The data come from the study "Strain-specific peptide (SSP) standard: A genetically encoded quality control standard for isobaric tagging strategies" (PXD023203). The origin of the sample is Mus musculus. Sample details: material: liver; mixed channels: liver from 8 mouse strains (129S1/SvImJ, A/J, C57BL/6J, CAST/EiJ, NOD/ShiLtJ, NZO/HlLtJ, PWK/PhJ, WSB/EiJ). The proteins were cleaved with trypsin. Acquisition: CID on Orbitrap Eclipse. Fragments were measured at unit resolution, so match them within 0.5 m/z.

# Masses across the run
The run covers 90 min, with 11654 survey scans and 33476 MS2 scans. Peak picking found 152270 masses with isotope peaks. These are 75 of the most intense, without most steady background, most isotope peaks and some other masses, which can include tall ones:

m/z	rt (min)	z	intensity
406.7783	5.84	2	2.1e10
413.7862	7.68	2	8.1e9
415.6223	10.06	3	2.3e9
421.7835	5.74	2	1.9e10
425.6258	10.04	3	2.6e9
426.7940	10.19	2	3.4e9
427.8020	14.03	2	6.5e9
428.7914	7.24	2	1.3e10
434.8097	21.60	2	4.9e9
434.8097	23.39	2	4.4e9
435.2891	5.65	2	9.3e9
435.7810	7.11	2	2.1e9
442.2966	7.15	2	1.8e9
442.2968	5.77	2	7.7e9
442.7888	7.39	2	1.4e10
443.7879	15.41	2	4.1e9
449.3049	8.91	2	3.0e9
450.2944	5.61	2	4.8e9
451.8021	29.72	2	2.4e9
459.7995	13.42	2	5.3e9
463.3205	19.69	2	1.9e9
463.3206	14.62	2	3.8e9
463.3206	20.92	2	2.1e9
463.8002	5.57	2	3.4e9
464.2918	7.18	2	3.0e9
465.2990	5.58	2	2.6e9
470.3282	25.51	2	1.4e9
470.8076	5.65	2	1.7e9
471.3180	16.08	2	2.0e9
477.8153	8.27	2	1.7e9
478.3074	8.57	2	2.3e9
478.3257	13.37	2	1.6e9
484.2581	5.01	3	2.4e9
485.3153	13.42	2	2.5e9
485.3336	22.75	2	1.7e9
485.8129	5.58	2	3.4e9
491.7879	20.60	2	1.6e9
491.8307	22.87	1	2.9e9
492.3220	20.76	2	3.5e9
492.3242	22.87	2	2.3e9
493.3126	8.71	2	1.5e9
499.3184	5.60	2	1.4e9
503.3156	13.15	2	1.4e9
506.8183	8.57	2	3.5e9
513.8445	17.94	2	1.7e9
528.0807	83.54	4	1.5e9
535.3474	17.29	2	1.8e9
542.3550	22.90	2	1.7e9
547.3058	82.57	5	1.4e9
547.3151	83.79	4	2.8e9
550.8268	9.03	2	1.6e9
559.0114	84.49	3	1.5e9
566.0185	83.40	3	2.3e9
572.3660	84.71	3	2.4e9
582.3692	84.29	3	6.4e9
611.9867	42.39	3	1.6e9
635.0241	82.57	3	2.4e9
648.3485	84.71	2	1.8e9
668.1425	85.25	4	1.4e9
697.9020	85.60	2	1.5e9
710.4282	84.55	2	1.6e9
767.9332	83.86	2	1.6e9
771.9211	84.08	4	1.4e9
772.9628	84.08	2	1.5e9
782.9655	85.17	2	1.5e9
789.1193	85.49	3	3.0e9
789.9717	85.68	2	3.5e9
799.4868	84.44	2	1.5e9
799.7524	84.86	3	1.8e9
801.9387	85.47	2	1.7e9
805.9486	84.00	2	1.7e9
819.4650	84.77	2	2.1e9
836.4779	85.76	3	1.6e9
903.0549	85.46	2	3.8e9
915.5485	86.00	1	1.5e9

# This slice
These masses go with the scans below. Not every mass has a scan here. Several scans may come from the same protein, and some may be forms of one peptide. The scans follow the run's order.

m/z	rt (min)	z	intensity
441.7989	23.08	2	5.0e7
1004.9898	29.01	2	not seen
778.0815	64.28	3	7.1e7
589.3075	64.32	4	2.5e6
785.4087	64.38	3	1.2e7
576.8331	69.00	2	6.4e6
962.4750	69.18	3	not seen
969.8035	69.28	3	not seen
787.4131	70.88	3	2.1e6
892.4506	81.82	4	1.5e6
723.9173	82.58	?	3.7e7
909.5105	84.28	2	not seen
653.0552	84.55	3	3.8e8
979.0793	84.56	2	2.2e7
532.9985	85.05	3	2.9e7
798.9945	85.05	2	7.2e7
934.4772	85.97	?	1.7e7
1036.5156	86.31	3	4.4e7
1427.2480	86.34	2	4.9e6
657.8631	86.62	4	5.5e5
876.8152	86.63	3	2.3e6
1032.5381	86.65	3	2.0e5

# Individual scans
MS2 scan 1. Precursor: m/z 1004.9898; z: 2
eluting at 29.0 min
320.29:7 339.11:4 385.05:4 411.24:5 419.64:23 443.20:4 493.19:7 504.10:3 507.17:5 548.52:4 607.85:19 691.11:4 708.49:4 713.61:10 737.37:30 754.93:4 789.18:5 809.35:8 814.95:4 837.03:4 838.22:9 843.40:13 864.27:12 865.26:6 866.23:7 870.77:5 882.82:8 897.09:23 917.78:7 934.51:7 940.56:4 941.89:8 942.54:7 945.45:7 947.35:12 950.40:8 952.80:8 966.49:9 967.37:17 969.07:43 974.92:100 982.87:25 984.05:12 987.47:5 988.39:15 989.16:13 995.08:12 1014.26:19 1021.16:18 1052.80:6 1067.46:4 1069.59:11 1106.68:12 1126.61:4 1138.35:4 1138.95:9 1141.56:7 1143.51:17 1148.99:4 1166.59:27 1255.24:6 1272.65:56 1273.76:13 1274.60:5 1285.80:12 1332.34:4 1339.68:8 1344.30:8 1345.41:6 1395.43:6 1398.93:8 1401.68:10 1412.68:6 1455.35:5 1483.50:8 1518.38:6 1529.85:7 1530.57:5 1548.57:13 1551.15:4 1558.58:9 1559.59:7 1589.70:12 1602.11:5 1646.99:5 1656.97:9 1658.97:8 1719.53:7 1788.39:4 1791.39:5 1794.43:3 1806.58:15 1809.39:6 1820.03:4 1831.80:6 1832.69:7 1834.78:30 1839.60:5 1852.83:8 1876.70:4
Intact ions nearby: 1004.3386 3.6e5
Top hit: (tmtpro)-RFEEEGNPYYSSAR
Confidence in the match: 99%
Other possibilities: none found
Peak annotations: b_3 at 737.37; y_7 at 843.40; b_4 at 866.23; a_5 at 967.37; y_9 at 1014.26; y_10 at 1143.51; b_7 at 1166.59; y_11 at 1272.65; y_11 13C at 1273.76; y_12 at 1401.68; y_13-H2O at 1530.57; y_13 at 1548.57; b_10 at 1589.70; b_13 at 1834.78

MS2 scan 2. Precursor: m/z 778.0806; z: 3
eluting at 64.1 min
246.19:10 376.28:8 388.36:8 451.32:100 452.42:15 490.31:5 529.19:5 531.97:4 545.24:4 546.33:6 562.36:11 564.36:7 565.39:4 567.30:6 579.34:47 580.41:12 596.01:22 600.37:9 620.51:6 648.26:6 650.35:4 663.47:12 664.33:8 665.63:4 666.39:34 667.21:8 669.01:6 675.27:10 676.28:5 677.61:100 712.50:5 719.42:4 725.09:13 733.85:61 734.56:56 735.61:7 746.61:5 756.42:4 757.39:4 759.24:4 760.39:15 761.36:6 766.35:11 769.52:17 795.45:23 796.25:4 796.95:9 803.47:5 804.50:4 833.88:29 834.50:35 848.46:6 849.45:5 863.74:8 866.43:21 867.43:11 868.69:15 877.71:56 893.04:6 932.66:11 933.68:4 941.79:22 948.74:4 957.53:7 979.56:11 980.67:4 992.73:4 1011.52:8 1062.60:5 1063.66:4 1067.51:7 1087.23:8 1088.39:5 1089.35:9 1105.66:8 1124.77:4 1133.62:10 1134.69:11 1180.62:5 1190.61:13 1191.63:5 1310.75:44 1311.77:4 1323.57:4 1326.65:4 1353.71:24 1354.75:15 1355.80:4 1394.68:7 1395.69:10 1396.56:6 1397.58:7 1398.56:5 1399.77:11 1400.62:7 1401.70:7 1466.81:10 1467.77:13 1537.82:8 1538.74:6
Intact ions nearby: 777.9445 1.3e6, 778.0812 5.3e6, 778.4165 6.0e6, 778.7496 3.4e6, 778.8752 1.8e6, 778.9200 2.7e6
Top hit: (tmtpro)-AGLEQGSDAGYLAESQK(tmtpro)
Confidence in the match: 99%
Other possibilities: none found
Peak annotations: b_1 at 376.28; y_1 at 451.32; y_1 13C at 452.42; y_6²⁺ at 490.31; b_3 at 546.33; y_2-NH3 at 562.36; b_9²⁺ at 567.30; y_2 at 579.34; y_2 13C at 580.41; b_10²⁺ at 596.01; y_8²⁺ at 600.37; y_3 at 666.39; y_3 13C at 667.21; b_4 at 675.27; b_4 13C at 676.28; b_11²⁺ at 677.61; b_12-H2O²⁺ at 725.09; b_12²⁺ at 733.85; b_13-H2O²⁺ at 760.39; b_13²⁺ at 769.52; y_4 at 795.45; y_4 13C at 796.25; b_5 at 803.47; b_14²⁺ at 833.88; y_5-H2O at 848.46; y_5 at 866.43; y_5 13C at 867.43; b_15-H2O²⁺ at 868.69; b_15²⁺ at 877.71; b_16-H2O²⁺ at 932.66; b_16²⁺ or y_15-H2O²⁺ at 941.79; y_6 at 979.56; y_6 13C at 980.67; b_8 at 1062.60; b_8 13C at 1063.66; b_9 at 1133.62; b_10 at 1190.61; b_10 13C at 1191.63; b_11 at 1353.71; b_11 13C at 1354.75; b_12 at 1466.81; b_13 at 1537.82; b_13 13C at 1538.74

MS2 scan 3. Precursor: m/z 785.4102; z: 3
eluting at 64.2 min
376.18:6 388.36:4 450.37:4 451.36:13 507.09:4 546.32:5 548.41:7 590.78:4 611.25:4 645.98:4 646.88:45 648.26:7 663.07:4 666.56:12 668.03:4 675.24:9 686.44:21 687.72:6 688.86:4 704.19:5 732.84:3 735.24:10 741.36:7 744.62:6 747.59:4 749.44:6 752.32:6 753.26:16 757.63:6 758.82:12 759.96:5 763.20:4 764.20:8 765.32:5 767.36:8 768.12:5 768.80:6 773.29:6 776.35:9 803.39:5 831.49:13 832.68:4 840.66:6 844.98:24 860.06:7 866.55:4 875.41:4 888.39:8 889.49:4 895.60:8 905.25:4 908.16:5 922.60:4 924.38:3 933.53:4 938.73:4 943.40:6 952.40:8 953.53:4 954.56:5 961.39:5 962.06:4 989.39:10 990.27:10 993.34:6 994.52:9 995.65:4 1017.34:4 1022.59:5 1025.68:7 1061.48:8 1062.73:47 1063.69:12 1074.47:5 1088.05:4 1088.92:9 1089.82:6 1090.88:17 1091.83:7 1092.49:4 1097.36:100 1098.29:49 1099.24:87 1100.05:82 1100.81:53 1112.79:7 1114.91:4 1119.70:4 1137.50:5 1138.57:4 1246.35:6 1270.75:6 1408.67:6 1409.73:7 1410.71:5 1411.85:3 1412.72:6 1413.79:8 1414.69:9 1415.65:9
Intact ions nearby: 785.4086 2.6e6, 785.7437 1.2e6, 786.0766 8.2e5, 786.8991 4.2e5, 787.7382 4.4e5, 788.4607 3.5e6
Relative to scan 2, the neutral mass is about 21.99 Da heavier. Shared peaks include that scan's b_3, b_4, b_8, y_1 and y_3. Moved by the same mass, divided by the ion's charge: that scan's b_14²⁺ to 844.98.
Top hit: (tmtpro)-AGLEQGSDAGYLAESQK(tmtpro) and a sodium ion in place of a proton (+21.982 Da), position not fixed by the fragments
Confidence in the match: 90%
Other possibilities: none found
Peak annotations: y_1 at 451.36; b_3 at 546.32; y_9²⁺ at 646.88; y_3 at 666.56; b_4 at 675.24; y_12²⁺ at 776.35; y_13-H2O²⁺ at 831.49; y_13²⁺ at 840.66; b_14²⁺ at 844.98; y_5 or b_15²⁺ at 888.39; y_16²⁺ at 990.27; b_8 at 1062.73; b_8 13C at 1063.69

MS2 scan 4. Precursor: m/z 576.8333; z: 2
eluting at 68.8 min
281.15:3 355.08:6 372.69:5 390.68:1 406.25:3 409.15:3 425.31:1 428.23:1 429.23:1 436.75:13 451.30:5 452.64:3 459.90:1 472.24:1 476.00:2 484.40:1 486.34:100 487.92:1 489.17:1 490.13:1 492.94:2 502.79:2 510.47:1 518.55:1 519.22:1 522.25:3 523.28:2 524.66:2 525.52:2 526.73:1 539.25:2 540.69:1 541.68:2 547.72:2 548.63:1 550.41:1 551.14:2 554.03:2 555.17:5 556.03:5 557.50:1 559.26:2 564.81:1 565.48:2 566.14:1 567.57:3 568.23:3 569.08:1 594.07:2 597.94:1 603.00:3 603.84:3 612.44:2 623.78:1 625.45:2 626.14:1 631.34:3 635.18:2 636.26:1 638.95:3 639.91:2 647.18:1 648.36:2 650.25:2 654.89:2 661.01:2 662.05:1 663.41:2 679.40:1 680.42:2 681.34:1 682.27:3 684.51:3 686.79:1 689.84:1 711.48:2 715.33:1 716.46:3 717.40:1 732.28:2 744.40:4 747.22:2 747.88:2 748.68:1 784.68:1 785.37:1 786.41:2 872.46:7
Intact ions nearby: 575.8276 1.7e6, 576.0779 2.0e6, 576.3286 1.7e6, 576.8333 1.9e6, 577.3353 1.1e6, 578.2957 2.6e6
Top hit: (tmtpro)-TPQIQVY
Confidence in the match: 60%
Other possibilities: none found
Peak annotations: y_2 at 281.15; b_1 at 406.25; y_3 at 409.15; b_5²⁺ at 436.75; y_4 at 522.25; b_3 at 631.34; a_4 at 716.46; b_4 at 744.40; b_5 at 872.46

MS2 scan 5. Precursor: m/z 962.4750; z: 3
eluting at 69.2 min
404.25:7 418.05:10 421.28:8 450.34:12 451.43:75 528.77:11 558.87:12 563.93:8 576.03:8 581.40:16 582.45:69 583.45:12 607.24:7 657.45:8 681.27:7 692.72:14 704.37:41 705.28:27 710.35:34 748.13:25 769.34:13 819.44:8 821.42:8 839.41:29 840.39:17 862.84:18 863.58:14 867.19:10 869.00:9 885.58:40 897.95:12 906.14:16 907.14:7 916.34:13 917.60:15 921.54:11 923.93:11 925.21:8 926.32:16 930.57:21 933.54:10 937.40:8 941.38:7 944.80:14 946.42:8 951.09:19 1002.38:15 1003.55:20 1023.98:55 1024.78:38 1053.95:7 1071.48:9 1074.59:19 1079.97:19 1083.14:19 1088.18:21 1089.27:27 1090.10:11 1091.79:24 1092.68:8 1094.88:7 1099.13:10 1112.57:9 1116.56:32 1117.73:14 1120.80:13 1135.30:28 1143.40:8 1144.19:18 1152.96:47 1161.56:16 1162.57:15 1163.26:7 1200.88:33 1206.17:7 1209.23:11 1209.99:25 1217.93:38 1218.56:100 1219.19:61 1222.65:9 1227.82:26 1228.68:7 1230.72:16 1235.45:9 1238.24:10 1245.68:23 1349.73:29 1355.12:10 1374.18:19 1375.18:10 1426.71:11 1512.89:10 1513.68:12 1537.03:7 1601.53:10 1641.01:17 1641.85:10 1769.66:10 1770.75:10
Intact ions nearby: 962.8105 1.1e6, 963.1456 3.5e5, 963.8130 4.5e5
Top hit: (tmtpro)-LGTQPDSASSTYQENYEQMK(tmtpro)
Confidence in the match: 99%
Other possibilities: none found
Peak annotations: y_1 at 451.43; y_6²⁺ at 558.87; y_2 at 582.45; y_2 13C at 583.45; b_4 at 704.37; y_3 at 710.35; b_12-H2O²⁺ at 748.13; y_10²⁺ at 819.44; y_4 at 839.41; y_4 13C at 840.39; y_11²⁺ at 862.84; b_14²⁺ at 885.58; b_6 at 916.34; y_5 at 1002.38; b_7 at 1003.55; b_16²⁺ at 1023.98; b_8 at 1074.59; y_16²⁺ at 1091.79; y_6 at 1116.56; y_6 13C at 1117.73; b_18²⁺ at 1152.96; b_9 at 1161.56; y_18²⁺ at 1206.17; b_19-H2O²⁺ at 1209.23; b_19²⁺ at 1217.93; y_7 at 1245.68; b_11 at 1349.73; b_12 at 1512.89; b_13 at 1641.01; b_13 13C at 1641.85

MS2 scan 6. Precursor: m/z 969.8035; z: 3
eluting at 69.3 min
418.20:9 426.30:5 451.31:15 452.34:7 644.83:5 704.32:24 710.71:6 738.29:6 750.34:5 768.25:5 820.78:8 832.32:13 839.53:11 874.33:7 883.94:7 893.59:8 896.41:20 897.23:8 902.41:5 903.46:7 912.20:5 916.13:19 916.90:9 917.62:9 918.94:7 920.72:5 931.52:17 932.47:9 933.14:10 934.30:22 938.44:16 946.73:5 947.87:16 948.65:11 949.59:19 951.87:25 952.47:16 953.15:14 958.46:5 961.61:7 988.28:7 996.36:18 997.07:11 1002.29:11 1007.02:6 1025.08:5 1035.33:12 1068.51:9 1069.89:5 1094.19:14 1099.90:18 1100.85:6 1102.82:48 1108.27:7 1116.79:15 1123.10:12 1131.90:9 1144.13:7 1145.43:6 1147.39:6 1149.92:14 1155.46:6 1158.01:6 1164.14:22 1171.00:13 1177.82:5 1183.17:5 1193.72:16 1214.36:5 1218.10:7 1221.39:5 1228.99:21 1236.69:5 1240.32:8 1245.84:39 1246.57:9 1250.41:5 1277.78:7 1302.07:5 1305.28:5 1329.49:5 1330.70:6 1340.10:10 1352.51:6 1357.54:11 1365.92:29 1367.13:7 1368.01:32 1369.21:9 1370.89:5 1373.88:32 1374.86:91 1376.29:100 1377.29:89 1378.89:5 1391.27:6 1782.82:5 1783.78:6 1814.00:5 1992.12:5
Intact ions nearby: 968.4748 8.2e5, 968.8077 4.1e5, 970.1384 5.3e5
Compared with scan 5, this peptide measures about 21.99 Da heavier. Recurring here: scan 5's b_4, y_1, y_4 and y_5. Shifted by that mass, divided by the ion's charge: scan 5's b_14²⁺ to 896.41, b_16²⁺ to 1035.33, b_19²⁺ to 1228.99, y_16²⁺ to 1102.82.
Top hit: (tmtpro)-LGTQPDSASSTYQENYEQMK(tmtpro) and a sodium ion in place of a proton (+21.982 Da), position not fixed by the fragments
Confidence in the match: 90%
Other possibilities: none found
Peak annotations: b_1 at 418.20; y_1 at 451.31; b_4 at 704.32; b_13²⁺ at 820.78; y_4 at 839.53; b_14²⁺ at 896.41; y_12²⁺ at 917.62; y_13²⁺ at 953.15; y_14²⁺ at 996.36; y_5 at 1002.29; b_16²⁺ at 1035.33; b_17²⁺ at 1099.90; y_16²⁺ at 1102.82; b_19²⁺ at 1228.99; y_19²⁺ at 1245.84

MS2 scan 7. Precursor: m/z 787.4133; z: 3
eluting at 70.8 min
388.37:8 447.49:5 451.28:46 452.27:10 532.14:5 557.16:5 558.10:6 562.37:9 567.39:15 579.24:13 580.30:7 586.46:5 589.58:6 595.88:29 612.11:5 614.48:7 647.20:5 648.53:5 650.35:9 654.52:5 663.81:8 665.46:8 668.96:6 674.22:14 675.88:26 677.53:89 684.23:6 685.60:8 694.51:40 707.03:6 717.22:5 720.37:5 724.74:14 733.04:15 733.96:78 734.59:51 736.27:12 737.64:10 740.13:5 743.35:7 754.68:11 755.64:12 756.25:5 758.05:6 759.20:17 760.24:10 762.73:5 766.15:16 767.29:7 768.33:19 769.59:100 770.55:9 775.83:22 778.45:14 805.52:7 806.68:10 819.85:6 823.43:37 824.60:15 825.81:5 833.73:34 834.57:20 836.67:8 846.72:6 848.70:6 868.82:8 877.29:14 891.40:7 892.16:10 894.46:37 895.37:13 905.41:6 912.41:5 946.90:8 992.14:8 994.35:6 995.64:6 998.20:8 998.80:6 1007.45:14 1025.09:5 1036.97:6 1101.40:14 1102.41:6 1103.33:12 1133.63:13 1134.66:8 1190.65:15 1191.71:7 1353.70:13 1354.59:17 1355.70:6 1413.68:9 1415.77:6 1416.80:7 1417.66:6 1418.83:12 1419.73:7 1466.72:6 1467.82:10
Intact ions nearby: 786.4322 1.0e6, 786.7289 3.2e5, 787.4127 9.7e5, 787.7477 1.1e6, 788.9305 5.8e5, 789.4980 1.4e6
Against scan 2, the neutral mass is about 28.00 Da heavier. Shared peaks include that scan's b_11, b_11²⁺, b_12, b_12²⁺, b_13²⁺, b_14²⁺, y_1 and y_2. Shifted by that mass, divided by the ion's charge: that scan's b_15²⁺ to 891.40, y_3 to 694.51, y_4 to 823.43, y_5 to 894.46, y_6 to 1007.45.
Top hit: (tmtpro)-AGLEQGSDAGYLAES(fo)QK(tmtpro)
Confidence in the match: 90%
Other possibilities: none found
Peak annotations: y_1 at 451.28; y_1 13C at 452.27; y_2-NH3 at 562.37; b_9²⁺ at 567.39; y_2 at 579.24; b_10²⁺ at 595.88; y_8²⁺ at 614.48; b_11²⁺ at 677.53; y_3 at 694.51; b_12²⁺ at 733.96; b_13²⁺ at 769.59; y_4-H2O at 805.52; y_4 at 823.43; y_4 13C at 824.60; b_14²⁺ at 833.73; b_15²⁺ at 891.40; y_5 at 894.46; y_5 13C at 895.37; y_6 at 1007.45; b_9 at 1133.63; b_9 13C at 1134.66; b_10 at 1190.65; b_10 13C at 1191.71; b_11 at 1353.70; y_10 at 1413.68; b_12 at 1466.72

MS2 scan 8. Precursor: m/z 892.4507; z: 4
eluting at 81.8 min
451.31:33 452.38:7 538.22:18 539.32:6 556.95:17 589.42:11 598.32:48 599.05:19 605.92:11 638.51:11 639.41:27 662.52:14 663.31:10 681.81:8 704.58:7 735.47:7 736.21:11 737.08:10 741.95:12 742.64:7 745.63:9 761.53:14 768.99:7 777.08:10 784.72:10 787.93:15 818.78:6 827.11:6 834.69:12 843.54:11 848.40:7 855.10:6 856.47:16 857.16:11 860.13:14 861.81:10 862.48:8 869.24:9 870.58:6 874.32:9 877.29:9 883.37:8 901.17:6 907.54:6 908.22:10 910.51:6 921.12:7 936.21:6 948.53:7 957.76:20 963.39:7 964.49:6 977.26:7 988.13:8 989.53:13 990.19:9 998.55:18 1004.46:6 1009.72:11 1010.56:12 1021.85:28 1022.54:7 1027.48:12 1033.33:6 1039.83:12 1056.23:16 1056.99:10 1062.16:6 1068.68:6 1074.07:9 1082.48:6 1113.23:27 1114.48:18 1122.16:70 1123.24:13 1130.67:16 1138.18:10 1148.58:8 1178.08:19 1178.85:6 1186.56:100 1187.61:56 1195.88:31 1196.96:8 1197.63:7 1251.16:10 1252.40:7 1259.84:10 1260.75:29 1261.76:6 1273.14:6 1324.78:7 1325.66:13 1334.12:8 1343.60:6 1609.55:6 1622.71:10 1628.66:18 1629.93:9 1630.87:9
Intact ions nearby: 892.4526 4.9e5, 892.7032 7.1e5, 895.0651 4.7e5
Top hit: (tmtpro)-HVIAEQEVMETN(deam)QVESIEPSENETSK(tmtpro)
Confidence in the match: 30%
Other possibilities: (tmtpro)-HVIAEQEVMETNQ(deam)VESIEPSENETSK(tmtpro) (confidence 30%); (tmtpro)-HVIAEQ(deam)EVMETNQVESIEPSENETSK(tmtpro) (confidence 25%); (tmtpro)-HVIAEQEVMETNQVESIEPSENETSK(tmtpro) picked at isotope +1 (confidence 5%)
Peak annotations, assuming the first: y_1 at 451.31; y_1 13C at 452.38; y_2 at 538.22; y_2 13C at 539.32; y_8²⁺ at 598.32; b_8²⁺ at 605.92; y_3 at 639.41; b_10²⁺ at 736.21; y_13²⁺ at 877.29; b_13²⁺ at 908.22; b_14-H2O²⁺ at 948.53; b_14²⁺ at 957.76; y_15²⁺ at 998.55; b_17-H2O²⁺ or y_17²⁺ at 1113.23; b_17²⁺ at 1122.16; b_18²⁺ at 1186.56; y_8 at 1195.88; y_8 13C at 1196.96; b_21-H2O²⁺ at 1334.12

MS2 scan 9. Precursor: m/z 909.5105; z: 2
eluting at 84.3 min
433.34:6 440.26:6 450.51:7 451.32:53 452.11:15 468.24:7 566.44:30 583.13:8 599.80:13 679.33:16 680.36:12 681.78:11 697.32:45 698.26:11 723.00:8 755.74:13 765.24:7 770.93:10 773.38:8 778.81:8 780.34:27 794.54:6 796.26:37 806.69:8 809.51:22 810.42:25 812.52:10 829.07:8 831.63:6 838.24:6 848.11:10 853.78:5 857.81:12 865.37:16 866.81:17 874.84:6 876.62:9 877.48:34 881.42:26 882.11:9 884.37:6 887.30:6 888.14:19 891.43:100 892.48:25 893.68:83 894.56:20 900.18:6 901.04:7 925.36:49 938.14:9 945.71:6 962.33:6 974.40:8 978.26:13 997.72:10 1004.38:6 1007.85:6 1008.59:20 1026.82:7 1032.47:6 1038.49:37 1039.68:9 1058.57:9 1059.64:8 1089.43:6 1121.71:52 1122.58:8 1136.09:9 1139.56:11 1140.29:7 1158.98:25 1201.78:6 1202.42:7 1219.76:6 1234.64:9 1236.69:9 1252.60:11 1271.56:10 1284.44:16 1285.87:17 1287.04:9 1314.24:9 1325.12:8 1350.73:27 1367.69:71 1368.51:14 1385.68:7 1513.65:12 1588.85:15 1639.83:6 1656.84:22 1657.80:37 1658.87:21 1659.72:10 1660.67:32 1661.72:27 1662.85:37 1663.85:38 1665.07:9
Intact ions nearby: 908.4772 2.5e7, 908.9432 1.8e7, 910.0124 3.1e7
Top hit: (tmtpro)-YNDIDLTIDK(tmtpro)
Confidence in the match: 99%
Other possibilities: none found
Peak annotations: y_1-H2O at 433.34; a_1 at 440.26; y_1 at 451.32; b_1 at 468.24; y_2 at 566.44; b_3-H2O or y_3 at 679.33; b_3 at 697.32; b_3 13C at 698.26; y_4 at 780.34; b_4 at 810.42; y_5 at 893.68; y_5 13C at 894.56; b_5 at 925.36; y_6 at 1008.59; b_6 at 1038.49; b_6 13C at 1039.68; y_7 at 1121.71; b_7 at 1139.56; y_8-NH3 at 1219.76; b_8-H2O at 1234.64; y_8 at 1236.69; b_8 at 1252.60; y_9 at 1350.73; b_9 at 1367.69; b_9 13C at 1368.51

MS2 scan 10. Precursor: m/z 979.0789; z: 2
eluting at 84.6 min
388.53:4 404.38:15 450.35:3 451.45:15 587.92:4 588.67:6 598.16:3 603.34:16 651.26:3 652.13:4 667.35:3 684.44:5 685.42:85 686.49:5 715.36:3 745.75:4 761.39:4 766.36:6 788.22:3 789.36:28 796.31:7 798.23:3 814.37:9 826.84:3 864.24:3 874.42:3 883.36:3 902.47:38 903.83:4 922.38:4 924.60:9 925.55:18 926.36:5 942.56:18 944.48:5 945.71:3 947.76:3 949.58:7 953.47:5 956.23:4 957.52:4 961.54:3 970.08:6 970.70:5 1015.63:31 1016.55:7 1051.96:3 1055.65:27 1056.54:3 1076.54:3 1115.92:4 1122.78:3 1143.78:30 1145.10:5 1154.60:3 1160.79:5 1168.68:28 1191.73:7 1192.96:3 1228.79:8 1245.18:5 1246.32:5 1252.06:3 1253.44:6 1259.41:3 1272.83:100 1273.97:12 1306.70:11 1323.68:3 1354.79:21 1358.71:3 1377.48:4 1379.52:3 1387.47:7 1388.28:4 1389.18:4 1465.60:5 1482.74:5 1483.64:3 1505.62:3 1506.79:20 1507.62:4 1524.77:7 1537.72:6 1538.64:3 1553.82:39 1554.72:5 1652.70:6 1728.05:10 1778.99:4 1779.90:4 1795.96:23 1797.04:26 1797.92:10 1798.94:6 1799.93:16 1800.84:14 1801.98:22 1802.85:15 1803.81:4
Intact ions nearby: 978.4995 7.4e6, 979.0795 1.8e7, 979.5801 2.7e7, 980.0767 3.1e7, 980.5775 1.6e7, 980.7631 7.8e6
Top hit: (tmtpro)-VAQWLIQEPHK(tmtpro)
Confidence in the match: 99%
Other possibilities: none found
Peak annotations: b_1 at 404.38; y_1 at 451.45; b_3 at 603.34; y_3-H2O at 667.35; y_3 at 685.42; y_3 13C at 686.49; a_4 at 761.39; b_4 at 789.36; y_4 at 814.37; b_5 at 902.47; y_5-H2O at 924.60; y_5-NH3 at 925.55; y_5-NH3 13C at 926.36; y_5 at 942.56; b_6 at 1015.63; b_6 13C at 1016.55; y_6 at 1055.65; y_6 13C at 1056.54; b_7 at 1143.78; y_7 at 1168.68; b_8 at 1272.83; b_8 13C at 1273.97; y_8 at 1354.79; y_9 at 1482.74; y_9 13C at 1483.64; b_10 at 1506.79; b_10 13C at 1507.62; y_10 at 1553.82; y_10 13C at 1554.72

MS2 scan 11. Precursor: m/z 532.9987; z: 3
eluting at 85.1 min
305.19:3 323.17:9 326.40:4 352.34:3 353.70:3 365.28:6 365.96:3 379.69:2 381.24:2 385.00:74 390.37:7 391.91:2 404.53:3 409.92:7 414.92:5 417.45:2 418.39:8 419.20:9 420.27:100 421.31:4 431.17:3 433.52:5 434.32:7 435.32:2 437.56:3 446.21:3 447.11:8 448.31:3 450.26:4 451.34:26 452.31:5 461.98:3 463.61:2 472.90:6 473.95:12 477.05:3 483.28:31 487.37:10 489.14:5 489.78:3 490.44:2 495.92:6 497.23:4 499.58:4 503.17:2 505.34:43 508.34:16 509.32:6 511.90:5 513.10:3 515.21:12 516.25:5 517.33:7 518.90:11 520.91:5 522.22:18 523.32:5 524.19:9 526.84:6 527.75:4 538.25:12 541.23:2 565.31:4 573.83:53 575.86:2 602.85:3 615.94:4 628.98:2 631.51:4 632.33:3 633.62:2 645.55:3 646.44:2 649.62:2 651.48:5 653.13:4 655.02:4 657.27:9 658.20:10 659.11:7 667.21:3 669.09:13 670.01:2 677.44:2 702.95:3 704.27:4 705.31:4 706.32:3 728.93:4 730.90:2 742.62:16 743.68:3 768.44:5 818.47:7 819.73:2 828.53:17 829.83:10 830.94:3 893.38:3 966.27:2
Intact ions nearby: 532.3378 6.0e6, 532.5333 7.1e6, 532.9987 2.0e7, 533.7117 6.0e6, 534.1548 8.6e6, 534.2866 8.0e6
Top hit: (tmtpro)-ISSLLQEAK(tmtpro)
Confidence in the match: 99%
Other possibilities: none found
Peak annotations: b_1 at 418.39; y_1 at 451.34; y_1 13C at 452.31; b_6²⁺ at 473.95; b_2-H2O at 487.37; b_2 at 505.34; y_2 at 522.22; y_2 13C at 523.32; b_8²⁺ at 573.83; y_3 at 651.48; b_5 at 818.47

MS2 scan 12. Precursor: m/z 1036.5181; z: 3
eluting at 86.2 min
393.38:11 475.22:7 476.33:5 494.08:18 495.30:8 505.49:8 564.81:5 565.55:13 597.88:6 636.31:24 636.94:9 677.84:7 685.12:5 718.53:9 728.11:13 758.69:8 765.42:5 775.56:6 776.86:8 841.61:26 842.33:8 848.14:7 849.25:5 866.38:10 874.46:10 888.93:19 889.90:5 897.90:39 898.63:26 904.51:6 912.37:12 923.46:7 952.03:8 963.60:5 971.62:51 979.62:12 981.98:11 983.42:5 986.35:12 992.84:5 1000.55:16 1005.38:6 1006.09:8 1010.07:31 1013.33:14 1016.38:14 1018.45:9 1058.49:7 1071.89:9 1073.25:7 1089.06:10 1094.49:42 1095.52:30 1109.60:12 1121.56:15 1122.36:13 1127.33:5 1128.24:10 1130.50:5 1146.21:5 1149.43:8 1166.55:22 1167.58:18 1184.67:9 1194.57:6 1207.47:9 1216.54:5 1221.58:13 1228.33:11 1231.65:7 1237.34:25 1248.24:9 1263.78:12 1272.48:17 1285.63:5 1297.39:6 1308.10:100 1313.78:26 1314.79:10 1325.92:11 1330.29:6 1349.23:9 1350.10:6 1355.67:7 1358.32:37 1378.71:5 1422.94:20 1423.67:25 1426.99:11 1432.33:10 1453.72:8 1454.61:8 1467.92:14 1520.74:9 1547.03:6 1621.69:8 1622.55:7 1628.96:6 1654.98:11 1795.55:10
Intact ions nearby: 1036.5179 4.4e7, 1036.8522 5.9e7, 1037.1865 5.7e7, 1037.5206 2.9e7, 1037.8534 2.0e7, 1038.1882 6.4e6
Top hit: (tmtpro)-EALMDVMPYVDILFGNETEAATFAR
Confidence in the match: 99%
Other possibilities: none found
Peak annotations: y_6 at 636.31; y_7 at 765.42; b_12²⁺ at 841.61; y_8 at 866.38; b_13-H2O²⁺ at 888.93; b_13²⁺ at 897.90; b_6 at 963.60; b_14²⁺ at 971.62; y_19²⁺ at 1073.25; b_7 at 1094.49; b_7 13C at 1095.52; y_10 at 1109.60; b_17²⁺ at 1121.56; y_11-NH3 at 1149.43; y_11 at 1166.55; y_11 13C at 1167.58; b_21²⁺ at 1308.10; b_22-H2O²⁺ at 1349.23; b_22²⁺ at 1358.32; b_10 at 1453.72; b_10 13C at 1454.61

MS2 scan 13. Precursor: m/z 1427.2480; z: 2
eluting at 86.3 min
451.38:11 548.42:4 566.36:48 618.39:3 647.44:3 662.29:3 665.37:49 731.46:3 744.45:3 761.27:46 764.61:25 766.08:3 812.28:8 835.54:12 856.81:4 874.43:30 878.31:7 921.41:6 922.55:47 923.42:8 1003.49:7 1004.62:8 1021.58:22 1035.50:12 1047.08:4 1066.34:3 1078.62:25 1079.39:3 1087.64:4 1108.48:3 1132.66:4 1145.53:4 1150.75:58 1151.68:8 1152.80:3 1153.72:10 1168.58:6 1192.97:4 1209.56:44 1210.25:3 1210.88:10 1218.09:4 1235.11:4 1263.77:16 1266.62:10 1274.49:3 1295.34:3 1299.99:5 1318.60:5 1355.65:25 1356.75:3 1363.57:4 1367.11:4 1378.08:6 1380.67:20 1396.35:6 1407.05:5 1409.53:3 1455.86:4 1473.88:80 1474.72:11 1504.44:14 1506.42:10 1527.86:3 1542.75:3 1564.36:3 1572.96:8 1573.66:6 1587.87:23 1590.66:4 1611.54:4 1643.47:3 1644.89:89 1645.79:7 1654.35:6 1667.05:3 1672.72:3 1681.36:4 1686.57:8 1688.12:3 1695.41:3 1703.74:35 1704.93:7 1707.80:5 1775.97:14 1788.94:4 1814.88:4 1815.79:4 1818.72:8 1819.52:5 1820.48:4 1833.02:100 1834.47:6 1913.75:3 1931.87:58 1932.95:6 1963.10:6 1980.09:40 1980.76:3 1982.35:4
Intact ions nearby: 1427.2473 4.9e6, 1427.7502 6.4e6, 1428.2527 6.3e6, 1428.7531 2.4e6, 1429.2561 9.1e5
Top hit: (ac)-TSTSENVLFGMGNPLLDISAVVDK(tmtpro)
Confidence in the match: 99%
Other possibilities: none found
Peak annotations: y_1 at 451.38; y_2 at 566.36; y_3-H2O at 647.44; b_6 at 662.29; y_3 at 665.37; b_7-NH3 at 744.45; b_7 at 761.27; y_4 at 764.61; y_5 at 835.54; b_8 at 874.43; y_6 at 922.55; y_6 13C at 923.42; b_9-H2O at 1003.49; b_9 at 1021.58; y_7 at 1035.50; y_17²⁺ at 1047.08; b_10 at 1078.62; y_8-H2O at 1132.66; y_8 at 1150.75; y_8 13C at 1151.68; y_19²⁺ at 1153.72; b_11 at 1209.56; y_9 at 1263.77; b_12 at 1266.62; y_23²⁺ at 1355.65; b_13-NH3 at 1363.57; b_13 at 1380.67; y_11-H2O at 1455.86; y_11 at 1473.88; y_11 13C at 1474.72; b_15-NH3 at 1573.66; y_12 at 1587.87; b_15 at 1590.66; y_13 at 1644.89; y_13 13C at 1645.79; b_16 at 1703.74; b_16 13C at 1704.93; y_14 at 1775.97; b_17 at 1818.72; y_15 at 1833.02; b_18 at 1931.87; b_18 13C at 1932.95; y_16-NH3 at 1963.10; y_16 at 1980.09

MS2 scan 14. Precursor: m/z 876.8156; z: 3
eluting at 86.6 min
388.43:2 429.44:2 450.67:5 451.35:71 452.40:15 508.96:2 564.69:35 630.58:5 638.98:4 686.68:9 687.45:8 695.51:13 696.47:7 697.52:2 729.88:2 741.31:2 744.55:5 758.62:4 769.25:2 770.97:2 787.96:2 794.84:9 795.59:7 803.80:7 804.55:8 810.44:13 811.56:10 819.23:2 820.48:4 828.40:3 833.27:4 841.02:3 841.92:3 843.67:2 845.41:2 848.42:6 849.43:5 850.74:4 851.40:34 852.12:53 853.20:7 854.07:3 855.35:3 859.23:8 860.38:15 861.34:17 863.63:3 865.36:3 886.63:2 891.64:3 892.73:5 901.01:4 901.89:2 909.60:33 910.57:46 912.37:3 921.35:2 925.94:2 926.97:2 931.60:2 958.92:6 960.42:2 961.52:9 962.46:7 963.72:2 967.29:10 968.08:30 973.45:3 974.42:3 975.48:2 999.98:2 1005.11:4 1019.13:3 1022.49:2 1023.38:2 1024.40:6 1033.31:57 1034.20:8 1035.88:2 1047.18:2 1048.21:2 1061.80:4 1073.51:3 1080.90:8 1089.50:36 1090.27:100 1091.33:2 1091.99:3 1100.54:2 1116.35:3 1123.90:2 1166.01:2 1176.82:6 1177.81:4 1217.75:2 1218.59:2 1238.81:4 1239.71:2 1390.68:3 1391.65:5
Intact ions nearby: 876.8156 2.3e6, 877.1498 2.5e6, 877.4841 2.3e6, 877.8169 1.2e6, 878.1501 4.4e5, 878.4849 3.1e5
Top hit: (tmtpro)-DAEEVISQTIDTIVDMIK(tmtpro)
Confidence in the match: 99%
Other possibilities: none found
Peak annotations: y_1 at 451.35; y_1 13C at 452.40; y_3 at 695.51; y_3 13C at 696.47; b_12-H2O²⁺ at 794.84; y_4 at 810.44; b_5 at 848.42; b_13-H2O²⁺ at 851.40; b_13²⁺ at 860.38; y_5 at 909.60; b_6 at 961.52; b_6 13C at 962.46; b_15²⁺ at 967.29; y_15²⁺ at 1005.11; b_16²⁺ at 1033.31; b_17²⁺ at 1089.50; y_8 at 1238.81; y_8 13C at 1239.71

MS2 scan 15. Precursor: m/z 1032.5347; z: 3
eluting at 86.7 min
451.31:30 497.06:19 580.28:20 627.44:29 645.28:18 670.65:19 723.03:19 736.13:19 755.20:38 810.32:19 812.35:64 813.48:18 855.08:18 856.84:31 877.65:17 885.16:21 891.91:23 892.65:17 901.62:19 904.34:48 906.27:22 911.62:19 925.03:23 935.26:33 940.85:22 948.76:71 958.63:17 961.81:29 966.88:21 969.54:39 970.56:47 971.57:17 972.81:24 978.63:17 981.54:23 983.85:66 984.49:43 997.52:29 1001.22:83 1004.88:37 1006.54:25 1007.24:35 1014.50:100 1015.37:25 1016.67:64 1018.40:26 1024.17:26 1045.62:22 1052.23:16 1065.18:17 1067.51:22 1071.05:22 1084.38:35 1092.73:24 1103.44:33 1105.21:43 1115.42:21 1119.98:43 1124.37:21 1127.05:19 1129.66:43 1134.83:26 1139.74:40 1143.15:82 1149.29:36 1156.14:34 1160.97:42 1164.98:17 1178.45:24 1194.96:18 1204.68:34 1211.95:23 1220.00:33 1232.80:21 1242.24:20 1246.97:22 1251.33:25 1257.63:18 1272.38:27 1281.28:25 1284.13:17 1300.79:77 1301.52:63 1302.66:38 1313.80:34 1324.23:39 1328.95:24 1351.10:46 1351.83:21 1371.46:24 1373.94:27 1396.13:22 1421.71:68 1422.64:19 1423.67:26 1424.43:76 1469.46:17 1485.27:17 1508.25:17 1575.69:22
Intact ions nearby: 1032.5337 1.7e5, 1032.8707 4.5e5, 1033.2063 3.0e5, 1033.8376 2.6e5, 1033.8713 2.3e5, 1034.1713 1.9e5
Top hit: (tmtpro)-SAAPGGGS(fo)VAAAVAALGAALASMVGQMTYGR
Confidence in the match: 20%
Other possibilities: (tmtpro)-S(fo)AAPGGGSVAAAVAALGAALASMVGQMTYGR (confidence 15%)
Same sequence; the site is what is uncertain.
Peak annotations, assuming the first: y_5 at 627.44; b_15²⁺ at 736.13; y_6 at 755.20; y_7 at 812.35; b_18²⁺ at 856.84; y_8 at 911.62; b_20²⁺ at 948.76; y_20²⁺ at 969.54; b_21²⁺ at 984.49; y_21²⁺ at 1004.88; b_9 at 1016.67; b_23-H2O²⁺ at 1084.38; y_10 at 1129.66; y_26²⁺ at 1204.68; b_27²⁺ at 1300.79; y_12 at 1313.80; b_13 at 1328.95; b_28²⁺ at 1351.10

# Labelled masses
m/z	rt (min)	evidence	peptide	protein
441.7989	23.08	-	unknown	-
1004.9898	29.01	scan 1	(tmtpro)-RFEEEGNPYYSSAR	Mccc2
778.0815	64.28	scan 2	(tmtpro)-AGLEQGSDAGYLAESQK(tmtpro)	Hadha
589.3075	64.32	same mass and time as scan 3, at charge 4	(tmtpro)-AGLEQGSDAGYLAESQK(tmtpro) + a sodium ion in place of a proton (+21.982 Da) (site open)	Hadha
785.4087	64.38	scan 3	(tmtpro)-AGLEQGSDAGYLAESQK(tmtpro), carrying a sodium ion in place of a proton (+21.982 Da) at an undetermined site	Hadha
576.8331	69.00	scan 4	(tmtpro)-TPQIQVY (uncertain)	B2m, if the peptide is right
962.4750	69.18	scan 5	(tmtpro)-LGTQPDSASSTYQENYEQMK(tmtpro)	Mccc2
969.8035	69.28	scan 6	(tmtpro)-LGTQPDSASSTYQENYEQMK(tmtpro) + a sodium ion in place of a proton (+21.982 Da) (site open)	Mccc2
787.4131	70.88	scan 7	(tmtpro)-AGLEQGSDAGYLAES(fo)QK(tmtpro)	Hadha
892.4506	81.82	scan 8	(tmtpro)-HVIAEQEVMETN(deam)QVESIEPSENETSK(tmtpro) (modification uncertain)	Pnn
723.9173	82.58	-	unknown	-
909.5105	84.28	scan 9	(tmtpro)-YNDIDLTIDK(tmtpro)	Gclc
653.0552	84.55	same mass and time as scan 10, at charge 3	(tmtpro)-VAQWLIQEPHK(tmtpro)	Adk
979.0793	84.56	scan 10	(tmtpro)-VAQWLIQEPHK(tmtpro)	Adk
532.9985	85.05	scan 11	(tmtpro)-ISSLLQEAK(tmtpro)	Ftcd
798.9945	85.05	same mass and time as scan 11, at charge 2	(tmtpro)-ISSLLQEAK(tmtpro)	Ftcd
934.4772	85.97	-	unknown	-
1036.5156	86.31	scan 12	(tmtpro)-EALMDVMPYVDILFGNETEAATFAR	Adk
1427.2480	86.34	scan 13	(ac)-TSTSENVLFGMGNPLLDISAVVDK(tmtpro)	a variant or close relative of Adk
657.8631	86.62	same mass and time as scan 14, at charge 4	(tmtpro)-DAEEVISQTIDTIVDMIK(tmtpro)	Col6a1
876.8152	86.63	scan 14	(tmtpro)-DAEEVISQTIDTIVDMIK(tmtpro)	Col6a1
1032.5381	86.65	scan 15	(tmtpro)-SAAPGGGS(fo)VAAAVAALGAALASMVGQMTYGR (only a guess)	Ftcd, if the peptide is right

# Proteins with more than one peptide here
- Scans 1, 5 and 6: 2 peptides of Methylcrotonoyl-CoA carboxylase beta chain, mitochondrial (Mccc2, Q3ULD5). These scans cover residues 31-50 and 512-525 of its 563 residues.
- Scans 10, 12 and 13: 3 peptides of Adenosine kinase (Adk, P55264) or of its close relatives.